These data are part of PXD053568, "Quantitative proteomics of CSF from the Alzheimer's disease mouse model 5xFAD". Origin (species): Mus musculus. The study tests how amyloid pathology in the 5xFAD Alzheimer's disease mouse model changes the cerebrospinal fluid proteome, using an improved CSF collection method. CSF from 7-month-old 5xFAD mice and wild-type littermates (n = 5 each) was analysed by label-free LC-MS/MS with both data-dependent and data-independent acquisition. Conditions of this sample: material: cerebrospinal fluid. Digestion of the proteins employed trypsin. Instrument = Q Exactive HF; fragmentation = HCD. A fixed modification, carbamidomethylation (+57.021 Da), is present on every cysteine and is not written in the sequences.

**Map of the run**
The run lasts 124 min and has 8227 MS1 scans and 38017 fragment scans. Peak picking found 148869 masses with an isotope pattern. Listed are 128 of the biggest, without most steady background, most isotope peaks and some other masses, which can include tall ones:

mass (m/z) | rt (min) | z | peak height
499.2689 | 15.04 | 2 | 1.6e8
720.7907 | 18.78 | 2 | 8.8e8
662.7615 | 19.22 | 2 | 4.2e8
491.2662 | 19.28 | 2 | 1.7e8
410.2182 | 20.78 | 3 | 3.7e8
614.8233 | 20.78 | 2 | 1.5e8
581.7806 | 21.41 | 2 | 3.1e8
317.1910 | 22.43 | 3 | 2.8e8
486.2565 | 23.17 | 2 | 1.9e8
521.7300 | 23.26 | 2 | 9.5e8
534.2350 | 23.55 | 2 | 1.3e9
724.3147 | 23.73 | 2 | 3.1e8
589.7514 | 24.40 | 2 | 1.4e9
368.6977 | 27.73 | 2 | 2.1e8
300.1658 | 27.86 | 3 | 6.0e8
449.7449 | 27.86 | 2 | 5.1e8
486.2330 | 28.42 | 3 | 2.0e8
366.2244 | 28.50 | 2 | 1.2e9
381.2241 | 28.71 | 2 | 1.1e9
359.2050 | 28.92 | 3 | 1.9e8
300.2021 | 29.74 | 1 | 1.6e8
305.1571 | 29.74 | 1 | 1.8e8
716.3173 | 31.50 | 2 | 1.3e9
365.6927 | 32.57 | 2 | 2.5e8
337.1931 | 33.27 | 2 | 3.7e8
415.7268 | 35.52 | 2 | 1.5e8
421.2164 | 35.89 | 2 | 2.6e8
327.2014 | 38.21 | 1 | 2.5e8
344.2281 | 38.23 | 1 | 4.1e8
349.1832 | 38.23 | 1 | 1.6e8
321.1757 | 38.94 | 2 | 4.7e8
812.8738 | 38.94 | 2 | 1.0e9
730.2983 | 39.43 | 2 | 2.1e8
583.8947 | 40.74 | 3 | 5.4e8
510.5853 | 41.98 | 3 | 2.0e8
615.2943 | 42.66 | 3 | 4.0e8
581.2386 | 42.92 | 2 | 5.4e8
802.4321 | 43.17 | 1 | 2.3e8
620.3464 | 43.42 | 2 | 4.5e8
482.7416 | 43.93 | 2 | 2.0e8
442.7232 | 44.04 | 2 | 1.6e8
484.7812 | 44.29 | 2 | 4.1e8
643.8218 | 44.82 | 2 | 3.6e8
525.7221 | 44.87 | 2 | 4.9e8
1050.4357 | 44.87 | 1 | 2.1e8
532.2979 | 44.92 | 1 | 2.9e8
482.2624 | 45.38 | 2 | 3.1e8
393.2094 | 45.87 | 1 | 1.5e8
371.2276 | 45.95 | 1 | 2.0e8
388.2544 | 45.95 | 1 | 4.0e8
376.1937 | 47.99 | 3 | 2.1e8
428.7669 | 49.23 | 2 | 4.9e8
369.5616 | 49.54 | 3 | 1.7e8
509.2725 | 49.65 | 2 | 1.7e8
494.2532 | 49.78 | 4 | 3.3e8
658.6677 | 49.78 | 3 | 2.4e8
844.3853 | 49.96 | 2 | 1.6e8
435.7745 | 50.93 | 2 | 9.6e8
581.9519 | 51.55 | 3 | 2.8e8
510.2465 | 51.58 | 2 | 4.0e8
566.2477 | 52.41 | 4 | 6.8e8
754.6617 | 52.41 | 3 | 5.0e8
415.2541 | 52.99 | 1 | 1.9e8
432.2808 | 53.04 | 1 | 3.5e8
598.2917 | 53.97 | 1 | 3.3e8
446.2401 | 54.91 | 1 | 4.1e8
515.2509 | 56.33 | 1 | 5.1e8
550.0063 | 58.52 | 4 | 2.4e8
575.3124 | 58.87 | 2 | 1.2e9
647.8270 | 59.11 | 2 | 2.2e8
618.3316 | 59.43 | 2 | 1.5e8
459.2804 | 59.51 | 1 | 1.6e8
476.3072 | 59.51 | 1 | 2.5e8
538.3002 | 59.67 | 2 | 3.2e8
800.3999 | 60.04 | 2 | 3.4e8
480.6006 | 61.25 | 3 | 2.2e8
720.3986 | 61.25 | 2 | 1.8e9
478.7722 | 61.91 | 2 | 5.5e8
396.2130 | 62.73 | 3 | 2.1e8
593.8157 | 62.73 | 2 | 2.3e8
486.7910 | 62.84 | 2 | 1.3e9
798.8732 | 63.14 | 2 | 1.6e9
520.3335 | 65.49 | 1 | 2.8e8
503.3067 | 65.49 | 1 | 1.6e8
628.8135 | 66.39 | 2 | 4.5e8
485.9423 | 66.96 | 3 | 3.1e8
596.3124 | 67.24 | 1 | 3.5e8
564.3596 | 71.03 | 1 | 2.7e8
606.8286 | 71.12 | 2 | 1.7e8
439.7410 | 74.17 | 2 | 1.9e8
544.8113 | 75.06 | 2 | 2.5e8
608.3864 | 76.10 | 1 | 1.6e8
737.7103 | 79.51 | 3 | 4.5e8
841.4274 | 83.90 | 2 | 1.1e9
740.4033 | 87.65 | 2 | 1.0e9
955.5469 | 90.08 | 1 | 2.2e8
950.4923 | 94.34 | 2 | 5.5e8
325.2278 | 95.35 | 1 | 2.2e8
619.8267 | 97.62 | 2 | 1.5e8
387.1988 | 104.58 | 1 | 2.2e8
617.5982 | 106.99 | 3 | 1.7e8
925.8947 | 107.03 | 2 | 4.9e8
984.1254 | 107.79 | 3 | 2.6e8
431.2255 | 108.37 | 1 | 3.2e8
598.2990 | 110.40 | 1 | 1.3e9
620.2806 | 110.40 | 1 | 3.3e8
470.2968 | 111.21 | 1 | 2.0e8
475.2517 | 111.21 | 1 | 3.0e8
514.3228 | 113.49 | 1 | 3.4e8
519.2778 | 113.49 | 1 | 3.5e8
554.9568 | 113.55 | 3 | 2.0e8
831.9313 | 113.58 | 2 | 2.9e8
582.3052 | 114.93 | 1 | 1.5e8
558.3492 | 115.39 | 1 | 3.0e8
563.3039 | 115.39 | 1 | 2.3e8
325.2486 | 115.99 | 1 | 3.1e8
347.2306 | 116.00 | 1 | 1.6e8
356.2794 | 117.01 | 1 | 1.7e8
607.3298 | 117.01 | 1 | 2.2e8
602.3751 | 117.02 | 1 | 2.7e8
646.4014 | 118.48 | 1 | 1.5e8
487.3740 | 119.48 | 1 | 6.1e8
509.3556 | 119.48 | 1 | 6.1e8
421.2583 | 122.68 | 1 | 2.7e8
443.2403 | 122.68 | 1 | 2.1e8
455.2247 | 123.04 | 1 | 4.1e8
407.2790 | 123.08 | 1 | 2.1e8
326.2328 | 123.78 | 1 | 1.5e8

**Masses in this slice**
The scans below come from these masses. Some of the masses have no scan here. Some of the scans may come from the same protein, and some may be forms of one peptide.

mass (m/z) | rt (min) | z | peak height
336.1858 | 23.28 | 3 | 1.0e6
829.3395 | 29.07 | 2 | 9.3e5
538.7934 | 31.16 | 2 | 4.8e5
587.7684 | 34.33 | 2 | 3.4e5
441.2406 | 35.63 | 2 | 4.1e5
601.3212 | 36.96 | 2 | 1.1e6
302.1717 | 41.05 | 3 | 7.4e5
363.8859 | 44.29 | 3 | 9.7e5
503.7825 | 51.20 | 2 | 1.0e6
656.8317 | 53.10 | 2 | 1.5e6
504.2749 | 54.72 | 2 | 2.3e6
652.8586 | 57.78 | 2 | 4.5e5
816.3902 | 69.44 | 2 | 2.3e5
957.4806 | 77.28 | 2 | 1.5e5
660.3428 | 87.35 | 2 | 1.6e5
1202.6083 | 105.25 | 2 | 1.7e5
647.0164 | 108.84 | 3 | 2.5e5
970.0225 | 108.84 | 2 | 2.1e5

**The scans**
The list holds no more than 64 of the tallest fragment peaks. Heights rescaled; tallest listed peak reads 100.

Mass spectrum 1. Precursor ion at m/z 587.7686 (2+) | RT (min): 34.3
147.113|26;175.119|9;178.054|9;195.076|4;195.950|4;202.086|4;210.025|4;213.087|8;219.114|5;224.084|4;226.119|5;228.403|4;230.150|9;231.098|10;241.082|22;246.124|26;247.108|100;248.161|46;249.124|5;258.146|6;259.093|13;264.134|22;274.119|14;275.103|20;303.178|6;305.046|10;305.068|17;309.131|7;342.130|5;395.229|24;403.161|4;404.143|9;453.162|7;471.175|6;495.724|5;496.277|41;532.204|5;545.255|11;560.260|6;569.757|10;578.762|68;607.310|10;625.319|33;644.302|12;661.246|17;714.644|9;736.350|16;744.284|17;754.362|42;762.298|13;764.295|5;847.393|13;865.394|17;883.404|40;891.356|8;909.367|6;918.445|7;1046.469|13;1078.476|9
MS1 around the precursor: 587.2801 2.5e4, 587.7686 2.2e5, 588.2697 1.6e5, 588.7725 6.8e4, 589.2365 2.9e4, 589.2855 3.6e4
Best match: QYEEETFTK 99%
Protein: Coagulation factor V (F5, O88783)
Fragment assignments: 147.11 [y1] | 213.09 [internal ET-H2O] | 230.15 [y2-H2O] | 231.10 [internal ET] | 241.08 [internal EE-H2O] | 248.16 [y2] | 249.12 [internal TF] | 259.09 [internal EE] | 264.13 [a2] | 274.12 [b2-H2O] | 275.10 [b2-NH3] | 395.23 [y3] | 403.16 [b3-H2O] | 404.14 [b3-NH3] | 496.28 [y4] | 532.20 [b4-H2O] | 578.76 [precursor-H2O(2+)] | 607.31 [y5-H2O] | 625.32 [y5] | 661.25 [b5-H2O] | 736.35 [y6-H2O] | 754.36 [y6] | 762.30 [b6-H2O] | 865.39 [y7-H2O] | 883.40 [y7] | 909.37 [b7-H2O] | 1046.47 [y8]

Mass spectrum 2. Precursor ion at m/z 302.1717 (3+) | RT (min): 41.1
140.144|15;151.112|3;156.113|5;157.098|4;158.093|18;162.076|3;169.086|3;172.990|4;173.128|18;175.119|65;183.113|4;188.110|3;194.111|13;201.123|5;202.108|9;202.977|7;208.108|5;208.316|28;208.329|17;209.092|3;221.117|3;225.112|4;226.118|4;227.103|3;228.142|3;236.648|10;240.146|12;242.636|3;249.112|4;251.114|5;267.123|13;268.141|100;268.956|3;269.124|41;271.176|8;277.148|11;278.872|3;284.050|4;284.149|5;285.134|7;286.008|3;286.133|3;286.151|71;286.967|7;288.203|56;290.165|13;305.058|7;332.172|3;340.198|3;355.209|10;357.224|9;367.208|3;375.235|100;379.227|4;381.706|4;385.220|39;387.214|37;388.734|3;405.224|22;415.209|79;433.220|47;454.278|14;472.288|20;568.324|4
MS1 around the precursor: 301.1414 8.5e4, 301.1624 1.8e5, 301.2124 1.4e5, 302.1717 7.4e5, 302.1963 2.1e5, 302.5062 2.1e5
Best match: ERFPSLR 99%
Protein: a variant or close relative of Kininogen-1 (Kng1, O08677)
Fragment assignments: 158.09 [y1-NH3] | 173.13 [internal SL-CO] | 175.12 [y1] | 183.11 [internal SL-H2O] | 201.12 [internal SL] | 208.11 [b3-H2O(2+)] | 236.65 [y4(2+)] | 268.14 [b2-H2O] | 269.12 [b2-NH3] | 271.18 [y2-NH3] | 286.15 [b2] | 288.20 [y2] | 357.22 [y3-H2O] | 375.24 [y3] | 379.23 [y6-H2O(2+)] | 405.22 [a3] | 415.21 [b3-H2O] | 433.22 [b3] | 454.28 [y4-H2O] | 472.29 [y4]

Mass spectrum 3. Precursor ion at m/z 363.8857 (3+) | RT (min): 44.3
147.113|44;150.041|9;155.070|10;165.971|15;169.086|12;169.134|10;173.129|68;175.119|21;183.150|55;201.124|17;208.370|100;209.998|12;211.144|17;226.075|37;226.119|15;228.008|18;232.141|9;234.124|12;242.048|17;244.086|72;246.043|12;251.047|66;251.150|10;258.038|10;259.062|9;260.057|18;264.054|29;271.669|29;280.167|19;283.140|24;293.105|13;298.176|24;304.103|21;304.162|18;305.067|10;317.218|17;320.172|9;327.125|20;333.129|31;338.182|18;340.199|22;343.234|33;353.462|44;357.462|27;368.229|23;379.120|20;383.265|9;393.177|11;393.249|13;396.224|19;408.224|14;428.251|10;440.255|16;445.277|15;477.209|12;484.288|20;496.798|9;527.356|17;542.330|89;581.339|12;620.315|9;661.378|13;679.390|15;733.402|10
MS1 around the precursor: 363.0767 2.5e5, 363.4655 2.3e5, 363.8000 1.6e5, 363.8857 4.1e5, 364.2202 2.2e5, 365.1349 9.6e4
Best match: PLSIHPQGIK 99%
Protein: Coagulation factor V (F5, O88783)
Fragment assignments: 147.11 [y1] | 183.15 [a2] | 211.14 [b2] | 271.67 [y5(2+)] | 280.17 [b3-H2O] | 283.14 [internal PQG] | 298.18 [b3] | 317.22 [y3] | 320.17 [internal SIH-H2O] | 338.18 [internal SIH] | 340.20 [y6(2+)] | 393.25 [b4-H2O] | 396.22 [internal PQGI] | 428.25 [y4-NH3] | 440.26 [y8(2+)] | 445.28 [y4] | 496.80 [y9(2+)] | 542.33 [y5] | 679.39 [y6]

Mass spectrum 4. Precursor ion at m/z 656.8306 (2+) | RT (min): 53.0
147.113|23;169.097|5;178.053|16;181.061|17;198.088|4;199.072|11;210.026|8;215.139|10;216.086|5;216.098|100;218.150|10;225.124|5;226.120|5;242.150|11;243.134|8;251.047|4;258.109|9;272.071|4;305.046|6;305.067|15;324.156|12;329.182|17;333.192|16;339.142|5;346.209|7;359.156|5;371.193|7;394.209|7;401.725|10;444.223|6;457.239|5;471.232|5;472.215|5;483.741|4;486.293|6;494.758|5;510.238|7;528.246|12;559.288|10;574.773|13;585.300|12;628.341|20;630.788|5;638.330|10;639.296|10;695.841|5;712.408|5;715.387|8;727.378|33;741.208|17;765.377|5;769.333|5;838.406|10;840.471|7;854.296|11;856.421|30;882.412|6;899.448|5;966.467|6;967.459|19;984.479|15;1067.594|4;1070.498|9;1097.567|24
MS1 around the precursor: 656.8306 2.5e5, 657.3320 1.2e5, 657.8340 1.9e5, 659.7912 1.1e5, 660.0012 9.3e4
Best match: SQLQEAPPEWK 99%
Protein: Fibrinogen alpha chain (Fga, E9PV24)
Fragment assignments: 147.11 [y1] | 169.10 [internal AP] | 198.09 [b2-H2O] | 199.07 [b2-NH3] | 216.10 [b2] | 242.15 [internal QL] | 258.11 [internal QE] | 324.16 [internal PPE] | 329.18 [b3] | 333.19 [y2] | 371.19 [internal LQE] | 444.22 [y3-H2O] | 457.24 [b4] | 483.74 [y8-H2O(2+)] | 510.24 [internal PPEW] | 559.29 [y4] | 638.33 [y5-H2O] | 727.38 [y6] | 838.41 [y7-H2O] | 856.42 [y7] | 966.47 [y8-H2O] | 967.46 [y8-NH3] | 984.48 [y8] | 1097.57 [y9]

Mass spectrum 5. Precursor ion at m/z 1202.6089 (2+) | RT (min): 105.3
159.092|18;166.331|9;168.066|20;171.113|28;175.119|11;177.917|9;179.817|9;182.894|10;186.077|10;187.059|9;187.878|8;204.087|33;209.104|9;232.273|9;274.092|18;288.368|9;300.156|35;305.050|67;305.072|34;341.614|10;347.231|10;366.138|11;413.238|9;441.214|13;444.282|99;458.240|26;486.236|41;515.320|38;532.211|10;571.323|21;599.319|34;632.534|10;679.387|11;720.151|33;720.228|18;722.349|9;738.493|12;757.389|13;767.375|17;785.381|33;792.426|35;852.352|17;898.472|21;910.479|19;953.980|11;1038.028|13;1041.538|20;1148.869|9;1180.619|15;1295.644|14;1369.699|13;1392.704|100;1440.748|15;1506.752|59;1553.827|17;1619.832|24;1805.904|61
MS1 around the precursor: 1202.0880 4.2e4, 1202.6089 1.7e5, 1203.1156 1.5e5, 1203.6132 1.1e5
Best match: GLEWIGEINPDSSTINYAPSLK 99%
Protein: Igh protein (Igh, Q4V9Z4)
Fragment assignments: 159.09 [W immonium] | 171.11 [b2] | 300.16 [b3] | 347.23 [y3] | 413.24 [internal IGEI] | 444.28 [y4] | 458.24 [a4] | 486.24 [b4] | 515.32 [y5] | 571.32 [a5] | 599.32 [b5] | 757.39 [a7] | 767.38 [b7-H2O] | 785.38 [b7] | 792.43 [y7] | 898.47 [b8] | 1180.62 [y11] | 1295.64 [y12] | 1392.70 [y13] | 1506.75 [y14] | 1619.83 [y15] | 1805.90 [y17]

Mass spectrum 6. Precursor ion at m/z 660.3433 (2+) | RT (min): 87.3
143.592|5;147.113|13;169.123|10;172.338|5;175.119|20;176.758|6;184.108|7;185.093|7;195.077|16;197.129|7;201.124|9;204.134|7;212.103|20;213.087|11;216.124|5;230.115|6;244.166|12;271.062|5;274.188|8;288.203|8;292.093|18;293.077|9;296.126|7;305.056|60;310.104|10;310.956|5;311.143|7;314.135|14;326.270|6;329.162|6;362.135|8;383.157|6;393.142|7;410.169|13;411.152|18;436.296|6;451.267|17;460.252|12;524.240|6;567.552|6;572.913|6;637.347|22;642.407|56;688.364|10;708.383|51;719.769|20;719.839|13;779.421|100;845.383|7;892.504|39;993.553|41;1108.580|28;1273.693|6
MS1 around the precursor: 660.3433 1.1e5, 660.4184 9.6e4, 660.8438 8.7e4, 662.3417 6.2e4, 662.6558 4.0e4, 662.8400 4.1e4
Best match: NPDTIAAWYLR 99%
Protein: Coagulation factor V (F5, O88783)
Fragment assignments: 175.12 [y1] | 184.11 [a2] | 185.09 [internal PD-CO] | 195.08 [b2-NH3] | 212.10 [b2] | 213.09 [internal PD] | 288.20 [y2] | 296.13 [internal PDT-H2O] | 310.10 [b3-NH3] | 314.14 [internal PDT] | 329.16 [internal AAW] | 410.17 [b4-H2O] | 411.15 [b4-NH3] | 451.27 [y3] | 524.24 [b5-NH3] | 637.35 [y4] | 708.38 [y5] | 779.42 [y6] | 892.50 [y7] | 993.55 [y8] | 1108.58 [y9]

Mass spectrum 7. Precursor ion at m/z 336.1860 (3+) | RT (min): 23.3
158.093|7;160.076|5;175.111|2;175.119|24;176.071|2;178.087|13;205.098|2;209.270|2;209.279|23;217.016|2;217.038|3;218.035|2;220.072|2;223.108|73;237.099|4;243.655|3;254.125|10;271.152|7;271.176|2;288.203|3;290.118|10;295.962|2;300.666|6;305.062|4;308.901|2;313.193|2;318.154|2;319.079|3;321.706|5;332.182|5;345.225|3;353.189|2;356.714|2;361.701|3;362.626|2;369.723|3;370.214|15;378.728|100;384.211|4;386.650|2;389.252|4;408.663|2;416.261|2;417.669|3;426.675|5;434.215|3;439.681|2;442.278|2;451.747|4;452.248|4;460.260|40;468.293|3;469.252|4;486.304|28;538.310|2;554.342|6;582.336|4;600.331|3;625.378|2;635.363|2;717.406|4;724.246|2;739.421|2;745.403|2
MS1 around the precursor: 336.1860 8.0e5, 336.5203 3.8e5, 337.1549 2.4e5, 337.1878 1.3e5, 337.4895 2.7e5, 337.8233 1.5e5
Best match: SYNRPTLR 99%
Protein: Coagulation factor V (F5, O88783)
Fragment assignments: 158.09 [y1-NH3] | 175.12 [y1] | 223.11 [a2] | 243.66 [y4(2+)] | 271.15 [internal NR] | 271.18 [y2-NH3] | 288.20 [y2] | 313.19 [y5-NH3(2+)] | 321.71 [y5(2+)] | 369.72 [y6-H2O(2+)] | 370.21 [y6-NH3(2+)] | 378.73 [y6(2+)] | 389.25 [y3] | 434.22 [internal YNR] | 451.75 [y7-NH3(2+)] | 452.25 [y7-NH3(2+) iso1] | 460.26 [y7(2+)] | 468.29 [y4-H2O] | 469.25 [internal NRPT] | 486.30 [y4] | 625.38 [y5-NH3] | 739.42 [y6-NH3]

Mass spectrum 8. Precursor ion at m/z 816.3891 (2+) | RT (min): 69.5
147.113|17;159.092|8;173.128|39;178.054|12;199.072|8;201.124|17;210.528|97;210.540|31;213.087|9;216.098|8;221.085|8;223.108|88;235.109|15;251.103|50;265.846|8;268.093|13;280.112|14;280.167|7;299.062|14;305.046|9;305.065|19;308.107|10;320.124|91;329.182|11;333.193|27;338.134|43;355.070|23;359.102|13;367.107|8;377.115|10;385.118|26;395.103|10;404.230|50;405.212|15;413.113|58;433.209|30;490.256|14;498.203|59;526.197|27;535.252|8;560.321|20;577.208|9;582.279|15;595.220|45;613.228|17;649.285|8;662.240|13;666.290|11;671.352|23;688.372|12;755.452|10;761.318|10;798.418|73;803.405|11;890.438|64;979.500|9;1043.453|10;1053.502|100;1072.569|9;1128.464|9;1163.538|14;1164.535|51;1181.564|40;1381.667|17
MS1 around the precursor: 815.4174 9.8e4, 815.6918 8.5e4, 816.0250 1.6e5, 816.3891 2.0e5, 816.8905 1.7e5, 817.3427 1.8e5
Best match: SYSIQYSDQGVAWK 99%
Protein: Coagulation factor V (F5, O88783)
Fragment assignments: 147.11 [y1] | 159.09 [W immonium] | 173.13 [internal SI-CO] | 201.12 [internal SI] | 223.11 [a2] | 251.10 [b2] | 320.12 [b3-H2O] | 329.18 [internal SIQ] | 333.19 [y2] | 338.13 [b3] | 404.23 [y3] | 405.21 [internal IQY] | 433.21 [b4-H2O] | 560.32 [y5] | 582.28 [y10-H2O(2+)] | 671.35 [y6-NH3] | 688.37 [y6] | 803.41 [y7] | 890.44 [y8] | 1053.50 [y9] | 1164.54 [y10-NH3] | 1181.56 [y10] | 1381.67 [y12]

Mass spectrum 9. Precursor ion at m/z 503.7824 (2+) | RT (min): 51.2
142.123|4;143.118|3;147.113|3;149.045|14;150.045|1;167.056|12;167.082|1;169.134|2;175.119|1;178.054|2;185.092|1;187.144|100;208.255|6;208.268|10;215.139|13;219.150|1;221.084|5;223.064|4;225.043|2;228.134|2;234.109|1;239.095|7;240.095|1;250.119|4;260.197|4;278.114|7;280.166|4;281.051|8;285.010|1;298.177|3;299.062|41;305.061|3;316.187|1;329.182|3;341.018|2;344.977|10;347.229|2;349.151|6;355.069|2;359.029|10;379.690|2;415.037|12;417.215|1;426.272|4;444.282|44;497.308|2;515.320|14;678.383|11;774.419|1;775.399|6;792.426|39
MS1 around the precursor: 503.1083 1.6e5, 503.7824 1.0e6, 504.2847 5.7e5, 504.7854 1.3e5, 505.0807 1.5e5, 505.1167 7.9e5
Relative to scan 5, the neutral mass is about 1397.65 Da lighter. Shared peaks include scan 5's y3, y4, y5 and y7.
Best match: TINYAPSLK 99%
Protein: Igh protein (Igh, Q4V9Z4)
Fragment assignments: 147.11 [y1] | 167.08 [internal PS-H2O] | 185.09 [internal PS] | 187.14 [a2] | 215.14 [b2] | 228.13 [internal IN] | 250.12 [internal NY-CO] | 260.20 [y2] | 278.11 [internal NY] | 280.17 [internal PSL-H2O] | 298.18 [internal PSL] | 329.18 [b3] | 347.23 [y3] | 349.15 [internal NYA] | 426.27 [y4-H2O] | 444.28 [y4] | 497.31 [y5-H2O] | 515.32 [y5] | 678.38 [y6] | 774.42 [y7-H2O] | 775.40 [y7-NH3] | 792.43 [y7]

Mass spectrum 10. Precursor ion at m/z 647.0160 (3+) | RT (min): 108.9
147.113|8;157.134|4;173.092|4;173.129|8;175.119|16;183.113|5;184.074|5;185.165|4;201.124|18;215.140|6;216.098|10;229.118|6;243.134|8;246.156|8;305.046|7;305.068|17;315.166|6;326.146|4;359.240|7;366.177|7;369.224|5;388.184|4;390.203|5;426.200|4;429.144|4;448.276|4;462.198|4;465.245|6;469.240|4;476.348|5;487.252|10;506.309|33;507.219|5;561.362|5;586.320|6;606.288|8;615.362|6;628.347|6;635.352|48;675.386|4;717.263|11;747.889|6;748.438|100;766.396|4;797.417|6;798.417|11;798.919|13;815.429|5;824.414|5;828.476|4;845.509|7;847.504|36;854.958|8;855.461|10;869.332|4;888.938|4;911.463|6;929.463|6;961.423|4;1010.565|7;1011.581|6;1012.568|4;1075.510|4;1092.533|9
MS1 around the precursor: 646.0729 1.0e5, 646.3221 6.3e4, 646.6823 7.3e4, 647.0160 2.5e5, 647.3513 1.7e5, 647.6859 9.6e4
Best match: ATSQVVAGTNYVIEFIAR 99%
Protein: a variant or close relative of Kininogen-1 (Kng1, O08677)
Fragment assignments: 173.09 [b2] | 175.12 [y1] | 215.14 [internal IE-CO] | 216.10 [internal SQ] | 243.13 [internal IE] | 246.16 [y2] | 315.17 [internal SQV] | 359.24 [y3] | 388.18 [b4] | 390.20 [internal IEF] | 469.24 [b5-H2O] | 487.25 [b5] | 506.31 [y4] | 586.32 [b6] | 635.35 [y5] | 748.44 [y6] | 797.42 [b9-H2O] | 815.43 [b9] | 847.50 [y7] | 911.46 [b10-H2O] | 929.46 [b10] | 1010.57 [y8] | 1075.51 [b11-NH3] | 1092.53 [b11]

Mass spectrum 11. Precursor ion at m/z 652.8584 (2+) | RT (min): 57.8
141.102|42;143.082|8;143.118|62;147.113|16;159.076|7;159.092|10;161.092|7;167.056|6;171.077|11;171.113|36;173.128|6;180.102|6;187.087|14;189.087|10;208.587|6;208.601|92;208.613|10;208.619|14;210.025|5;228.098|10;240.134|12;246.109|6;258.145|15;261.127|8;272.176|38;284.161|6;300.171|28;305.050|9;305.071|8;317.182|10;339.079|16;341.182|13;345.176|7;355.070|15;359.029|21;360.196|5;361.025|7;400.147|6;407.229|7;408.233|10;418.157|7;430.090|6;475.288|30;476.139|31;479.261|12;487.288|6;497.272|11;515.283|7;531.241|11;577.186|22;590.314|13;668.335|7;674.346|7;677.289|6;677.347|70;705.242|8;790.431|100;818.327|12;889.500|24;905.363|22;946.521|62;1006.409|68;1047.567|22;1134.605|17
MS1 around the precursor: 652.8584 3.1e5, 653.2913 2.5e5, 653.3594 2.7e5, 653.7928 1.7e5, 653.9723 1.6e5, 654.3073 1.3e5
Best match: GLSTGVISDSQIK 99%
Protein: Coagulation factor V (F5, O88783)
Fragment assignments: 143.12 [a2] | 147.11 [y1] | 159.08 [internal TG] | 161.09 [internal ST-CO] | 171.08 [internal ST-H2O] | 171.11 [b2] | 189.09 [internal ST] | 228.10 [internal STG-H2O] | 240.13 [b3-H2O] | 246.11 [internal STG] | 258.15 [b3] | 341.18 [b4-H2O] | 345.18 [internal STGV] | 418.16 [internal SDSQ] | 475.29 [y4] | 487.29 [a6] | 497.27 [b6-H2O] | 515.28 [b6] | 590.31 [y5] | 677.35 [y6] | 790.43 [y7] | 889.50 [y8] | 946.52 [y9] | 1047.57 [y10] | 1134.61 [y11]

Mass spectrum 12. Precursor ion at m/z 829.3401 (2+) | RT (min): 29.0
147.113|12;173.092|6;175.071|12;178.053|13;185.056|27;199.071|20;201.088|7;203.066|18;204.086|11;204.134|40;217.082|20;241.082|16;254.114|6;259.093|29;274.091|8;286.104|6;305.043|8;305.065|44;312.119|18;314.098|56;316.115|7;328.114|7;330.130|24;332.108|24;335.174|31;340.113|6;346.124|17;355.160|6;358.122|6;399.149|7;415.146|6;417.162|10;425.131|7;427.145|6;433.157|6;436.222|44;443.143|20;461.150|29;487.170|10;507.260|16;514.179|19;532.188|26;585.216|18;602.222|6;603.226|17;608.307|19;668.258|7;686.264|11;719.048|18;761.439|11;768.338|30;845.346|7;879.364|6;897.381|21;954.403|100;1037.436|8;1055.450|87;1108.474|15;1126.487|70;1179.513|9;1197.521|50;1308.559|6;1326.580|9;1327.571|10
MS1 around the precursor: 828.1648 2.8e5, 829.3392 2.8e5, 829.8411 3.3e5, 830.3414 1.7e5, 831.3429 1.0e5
Best match: DSEEAATGECTATMGK 99%
Protein: a variant or close relative of Kininogen-1 (Kng1, O08677)
Fragment assignments: 147.11 [y1] | 173.09 [internal AT] | 175.07 [a2] | 185.06 [b2-H2O] | 199.07 [internal SE-H2O] | 201.09 [internal EA] | 203.07 [b2] | 204.13 [y2] | 217.08 [internal SE] | 241.08 [internal EE-H2O] | 259.09 [internal EE] | 312.12 [internal EEA-H2O] | 314.10 [b3-H2O] | 328.11 [internal SEE-H2O] | 330.13 [internal EEA] | 332.11 [b3] | 335.17 [y3] | 346.12 [internal SEE] | 417.16 [internal SEEA] | 433.16 [a4] | 436.22 [y4] | 443.14 [b4-H2O] | 461.15 [b4] | 507.26 [y5] | 514.18 [b5-H2O] | 532.19 [b5] | 585.22 [b6-H2O] | 603.23 [b6] | 608.31 [y6] | 686.26 [b7-H2O] | 768.34 [y7] | 879.36 [y8-H2O] | 897.38 [y8] | 954.40 [y9] | 1037.44 [y10-H2O] | 1055.45 [y10] | 1108.47 [y11-H2O] | 1126.49 [y11] | 1179.51 [y12-H2O] | 1197.52 [y12] | 1308.56 [y13-H2O]

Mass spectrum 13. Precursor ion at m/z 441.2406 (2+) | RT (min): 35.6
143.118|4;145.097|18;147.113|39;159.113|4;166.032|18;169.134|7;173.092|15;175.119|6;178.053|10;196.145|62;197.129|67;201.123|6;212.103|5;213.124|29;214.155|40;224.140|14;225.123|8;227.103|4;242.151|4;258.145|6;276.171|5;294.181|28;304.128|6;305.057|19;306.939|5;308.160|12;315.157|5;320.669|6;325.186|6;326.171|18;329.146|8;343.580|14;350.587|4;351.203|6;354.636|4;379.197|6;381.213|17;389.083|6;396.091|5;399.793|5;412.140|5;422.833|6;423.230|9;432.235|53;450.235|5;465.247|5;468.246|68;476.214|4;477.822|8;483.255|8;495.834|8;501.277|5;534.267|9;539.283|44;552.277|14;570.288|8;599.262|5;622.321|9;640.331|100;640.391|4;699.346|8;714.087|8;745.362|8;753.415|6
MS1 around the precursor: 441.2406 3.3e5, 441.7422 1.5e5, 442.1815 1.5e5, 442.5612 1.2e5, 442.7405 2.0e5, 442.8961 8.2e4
Best match: QITASSFK 99%
Protein: Coagulation factor V (F5, O88783)
Fragment assignments: 145.10 [internal TA-CO] | 147.11 [y1] | 173.09 [internal TA] | 214.16 [a2] | 224.14 [b2-H2O] | 225.12 [b2-NH3] | 242.15 [b2] | 276.17 [y2-H2O] | 294.18 [y2] | 320.67 [y6(2+)] | 325.19 [b3-H2O] | 326.17 [b3-NH3] | 381.21 [y3] | 432.24 [precursor-H2O(2+)] | 450.24 [y4-H2O] | 468.25 [y4] | 483.26 [b5-H2O] | 539.28 [y5] | 570.29 [b6-H2O] | 622.32 [y6-H2O] | 640.33 [y6] | 753.42 [y7]

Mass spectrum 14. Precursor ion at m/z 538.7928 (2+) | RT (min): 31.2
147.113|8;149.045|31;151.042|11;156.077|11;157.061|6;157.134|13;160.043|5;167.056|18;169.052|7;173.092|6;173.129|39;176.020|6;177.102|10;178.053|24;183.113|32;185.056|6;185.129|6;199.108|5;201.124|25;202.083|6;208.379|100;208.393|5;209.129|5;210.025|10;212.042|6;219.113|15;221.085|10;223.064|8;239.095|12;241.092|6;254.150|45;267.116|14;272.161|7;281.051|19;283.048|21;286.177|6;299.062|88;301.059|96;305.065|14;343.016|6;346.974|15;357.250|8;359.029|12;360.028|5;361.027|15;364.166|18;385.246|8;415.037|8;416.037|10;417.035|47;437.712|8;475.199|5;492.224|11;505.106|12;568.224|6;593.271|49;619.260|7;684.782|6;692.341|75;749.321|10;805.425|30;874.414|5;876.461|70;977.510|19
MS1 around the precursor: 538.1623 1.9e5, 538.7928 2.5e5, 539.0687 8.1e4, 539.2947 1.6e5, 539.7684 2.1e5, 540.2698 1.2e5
Best match: VTAIVTQGCK 99%
Protein: Coagulation factor V (F5, O88783)
Fragment assignments: 147.11 [y1] | 173.13 [a2] | 183.11 [b2-H2O] | 201.12 [b2] | 254.15 [b3-H2O] | 272.16 [b3] | 286.18 [internal TAI] | 357.25 [a4] | 364.17 [y3] | 385.25 [b4] | 475.20 [y4-NH3] | 492.22 [y4] | 593.27 [y5] | 692.34 [y6] | 805.43 [y7] | 876.46 [y8] | 977.51 [y9]

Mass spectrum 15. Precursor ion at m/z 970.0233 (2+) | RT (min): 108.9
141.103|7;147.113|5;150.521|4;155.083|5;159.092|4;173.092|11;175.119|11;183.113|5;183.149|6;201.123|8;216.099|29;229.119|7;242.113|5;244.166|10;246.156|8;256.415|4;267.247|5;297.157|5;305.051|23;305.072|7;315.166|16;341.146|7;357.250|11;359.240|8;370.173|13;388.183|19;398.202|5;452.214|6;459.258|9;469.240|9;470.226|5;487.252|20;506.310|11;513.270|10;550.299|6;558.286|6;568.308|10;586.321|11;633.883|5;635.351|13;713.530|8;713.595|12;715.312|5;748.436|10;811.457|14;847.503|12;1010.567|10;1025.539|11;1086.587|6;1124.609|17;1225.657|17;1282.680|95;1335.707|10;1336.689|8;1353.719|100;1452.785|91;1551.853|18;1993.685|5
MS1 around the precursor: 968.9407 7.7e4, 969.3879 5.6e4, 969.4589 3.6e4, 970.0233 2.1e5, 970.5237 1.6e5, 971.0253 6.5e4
The same neutral mass as scan 10, at another charge and at about the same time. Shared peaks include that scan's y1, y2, y3, y4, y5, y6, y7 and y8.
Best match: ATSQVVAGTNYVIEFIAR 99%
Protein: a variant or close relative of Kininogen-1 (Kng1, O08677)
Fragment assignments: 155.08 [b2-H2O] | 173.09 [b2] | 175.12 [y1] | 216.10 [internal SQ] | 242.11 [b3-H2O] | 246.16 [y2] | 297.16 [internal SQV-H2O] | 315.17 [internal SQV] | 359.24 [y3] | 370.17 [b4-H2O] | 388.18 [b4] | 459.26 [a5] | 469.24 [b5-H2O] | 470.23 [b5-NH3] | 487.25 [b5] | 506.31 [y4] | 568.31 [b6-H2O] | 586.32 [b6] | 635.35 [y5] | 748.44 [y6] | 847.50 [y7] | 1010.57 [y8] | 1124.61 [y9] | 1225.66 [y10] | 1282.68 [y11] | 1335.71 [y12-H2O] | 1336.69 [y12-NH3] | 1353.72 [y12] | 1452.79 [y13] | 1551.85 [y14]

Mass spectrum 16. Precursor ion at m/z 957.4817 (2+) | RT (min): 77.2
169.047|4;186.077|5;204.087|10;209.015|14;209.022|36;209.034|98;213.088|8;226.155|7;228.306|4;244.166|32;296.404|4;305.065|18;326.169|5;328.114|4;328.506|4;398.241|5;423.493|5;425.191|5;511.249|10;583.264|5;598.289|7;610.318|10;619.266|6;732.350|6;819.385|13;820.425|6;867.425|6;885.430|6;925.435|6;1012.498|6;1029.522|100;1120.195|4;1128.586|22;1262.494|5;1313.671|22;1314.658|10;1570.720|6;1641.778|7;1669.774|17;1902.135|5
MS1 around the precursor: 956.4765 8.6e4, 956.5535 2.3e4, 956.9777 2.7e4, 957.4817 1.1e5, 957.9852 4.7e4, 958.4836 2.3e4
Best match: TSSPDLGQVPLSLDDNQK 90%
Protein: Coagulation factor V (F5, O88783)
Fragment assignments: 326.17 [internal PDL] | 398.24 [internal LGQV] | 511.25 [internal PDLGQ] | 583.26 [b6-H2O] | 610.32 [internal PDLGQV] | 619.27 [y5] | 732.35 [y6] | 819.39 [y7] | 867.43 [b9-H2O] | 885.43 [b9] | 1012.50 [y9-NH3] | 1029.52 [y9] | 1128.59 [y10] | 1313.67 [y12]

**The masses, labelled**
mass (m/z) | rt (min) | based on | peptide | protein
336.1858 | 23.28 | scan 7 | SYNRPTLR | F5
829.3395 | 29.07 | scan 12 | DSEEAATGECTATMGK | a variant or close relative of Kng1
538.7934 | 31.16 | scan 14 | VTAIVTQGCK | F5
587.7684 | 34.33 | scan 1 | QYEEETFTK | F5
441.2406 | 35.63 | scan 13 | QITASSFK | F5
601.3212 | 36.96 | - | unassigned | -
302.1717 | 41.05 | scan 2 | ERFPSLR | a variant or close relative of Kng1
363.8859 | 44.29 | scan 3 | PLSIHPQGIK | F5
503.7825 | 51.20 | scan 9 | TINYAPSLK | Igh
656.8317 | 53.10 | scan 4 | SQLQEAPPEWK | Fga
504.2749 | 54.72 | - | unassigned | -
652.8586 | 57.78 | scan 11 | GLSTGVISDSQIK | F5
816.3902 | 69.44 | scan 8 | SYSIQYSDQGVAWK | F5
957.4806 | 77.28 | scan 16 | TSSPDLGQVPLSLDDNQK | F5
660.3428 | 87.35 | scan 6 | NPDTIAAWYLR | F5
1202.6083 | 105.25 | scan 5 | GLEWIGEINPDSSTINYAPSLK | Igh
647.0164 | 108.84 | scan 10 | ATSQVVAGTNYVIEFIAR | a variant or close relative of Kng1
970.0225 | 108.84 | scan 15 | ATSQVVAGTNYVIEFIAR | a variant or close relative of Kng1

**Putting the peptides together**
- Scans 1, 3, 6, 7, 8, 11, 13, 14 and 16: 9 peptides of Coagulation factor V (F5, O88783). These scans cover residues 108-117, 397-405, 1247-1264, 1523-1533, 1871-1883, 2007-2014, 2040-2047, 2092-2101 and 2111-2124 of its 2183 residues.
- Scans 2, 10, 12 and 15: 3 peptides of Kininogen-1 (Kng1, O08677) or of its close relatives.
- Scans 5 and 9: 2 peptides of Igh protein (Igh, Q4V9Z4). These scans cover residues 62-83 of its 476 residues.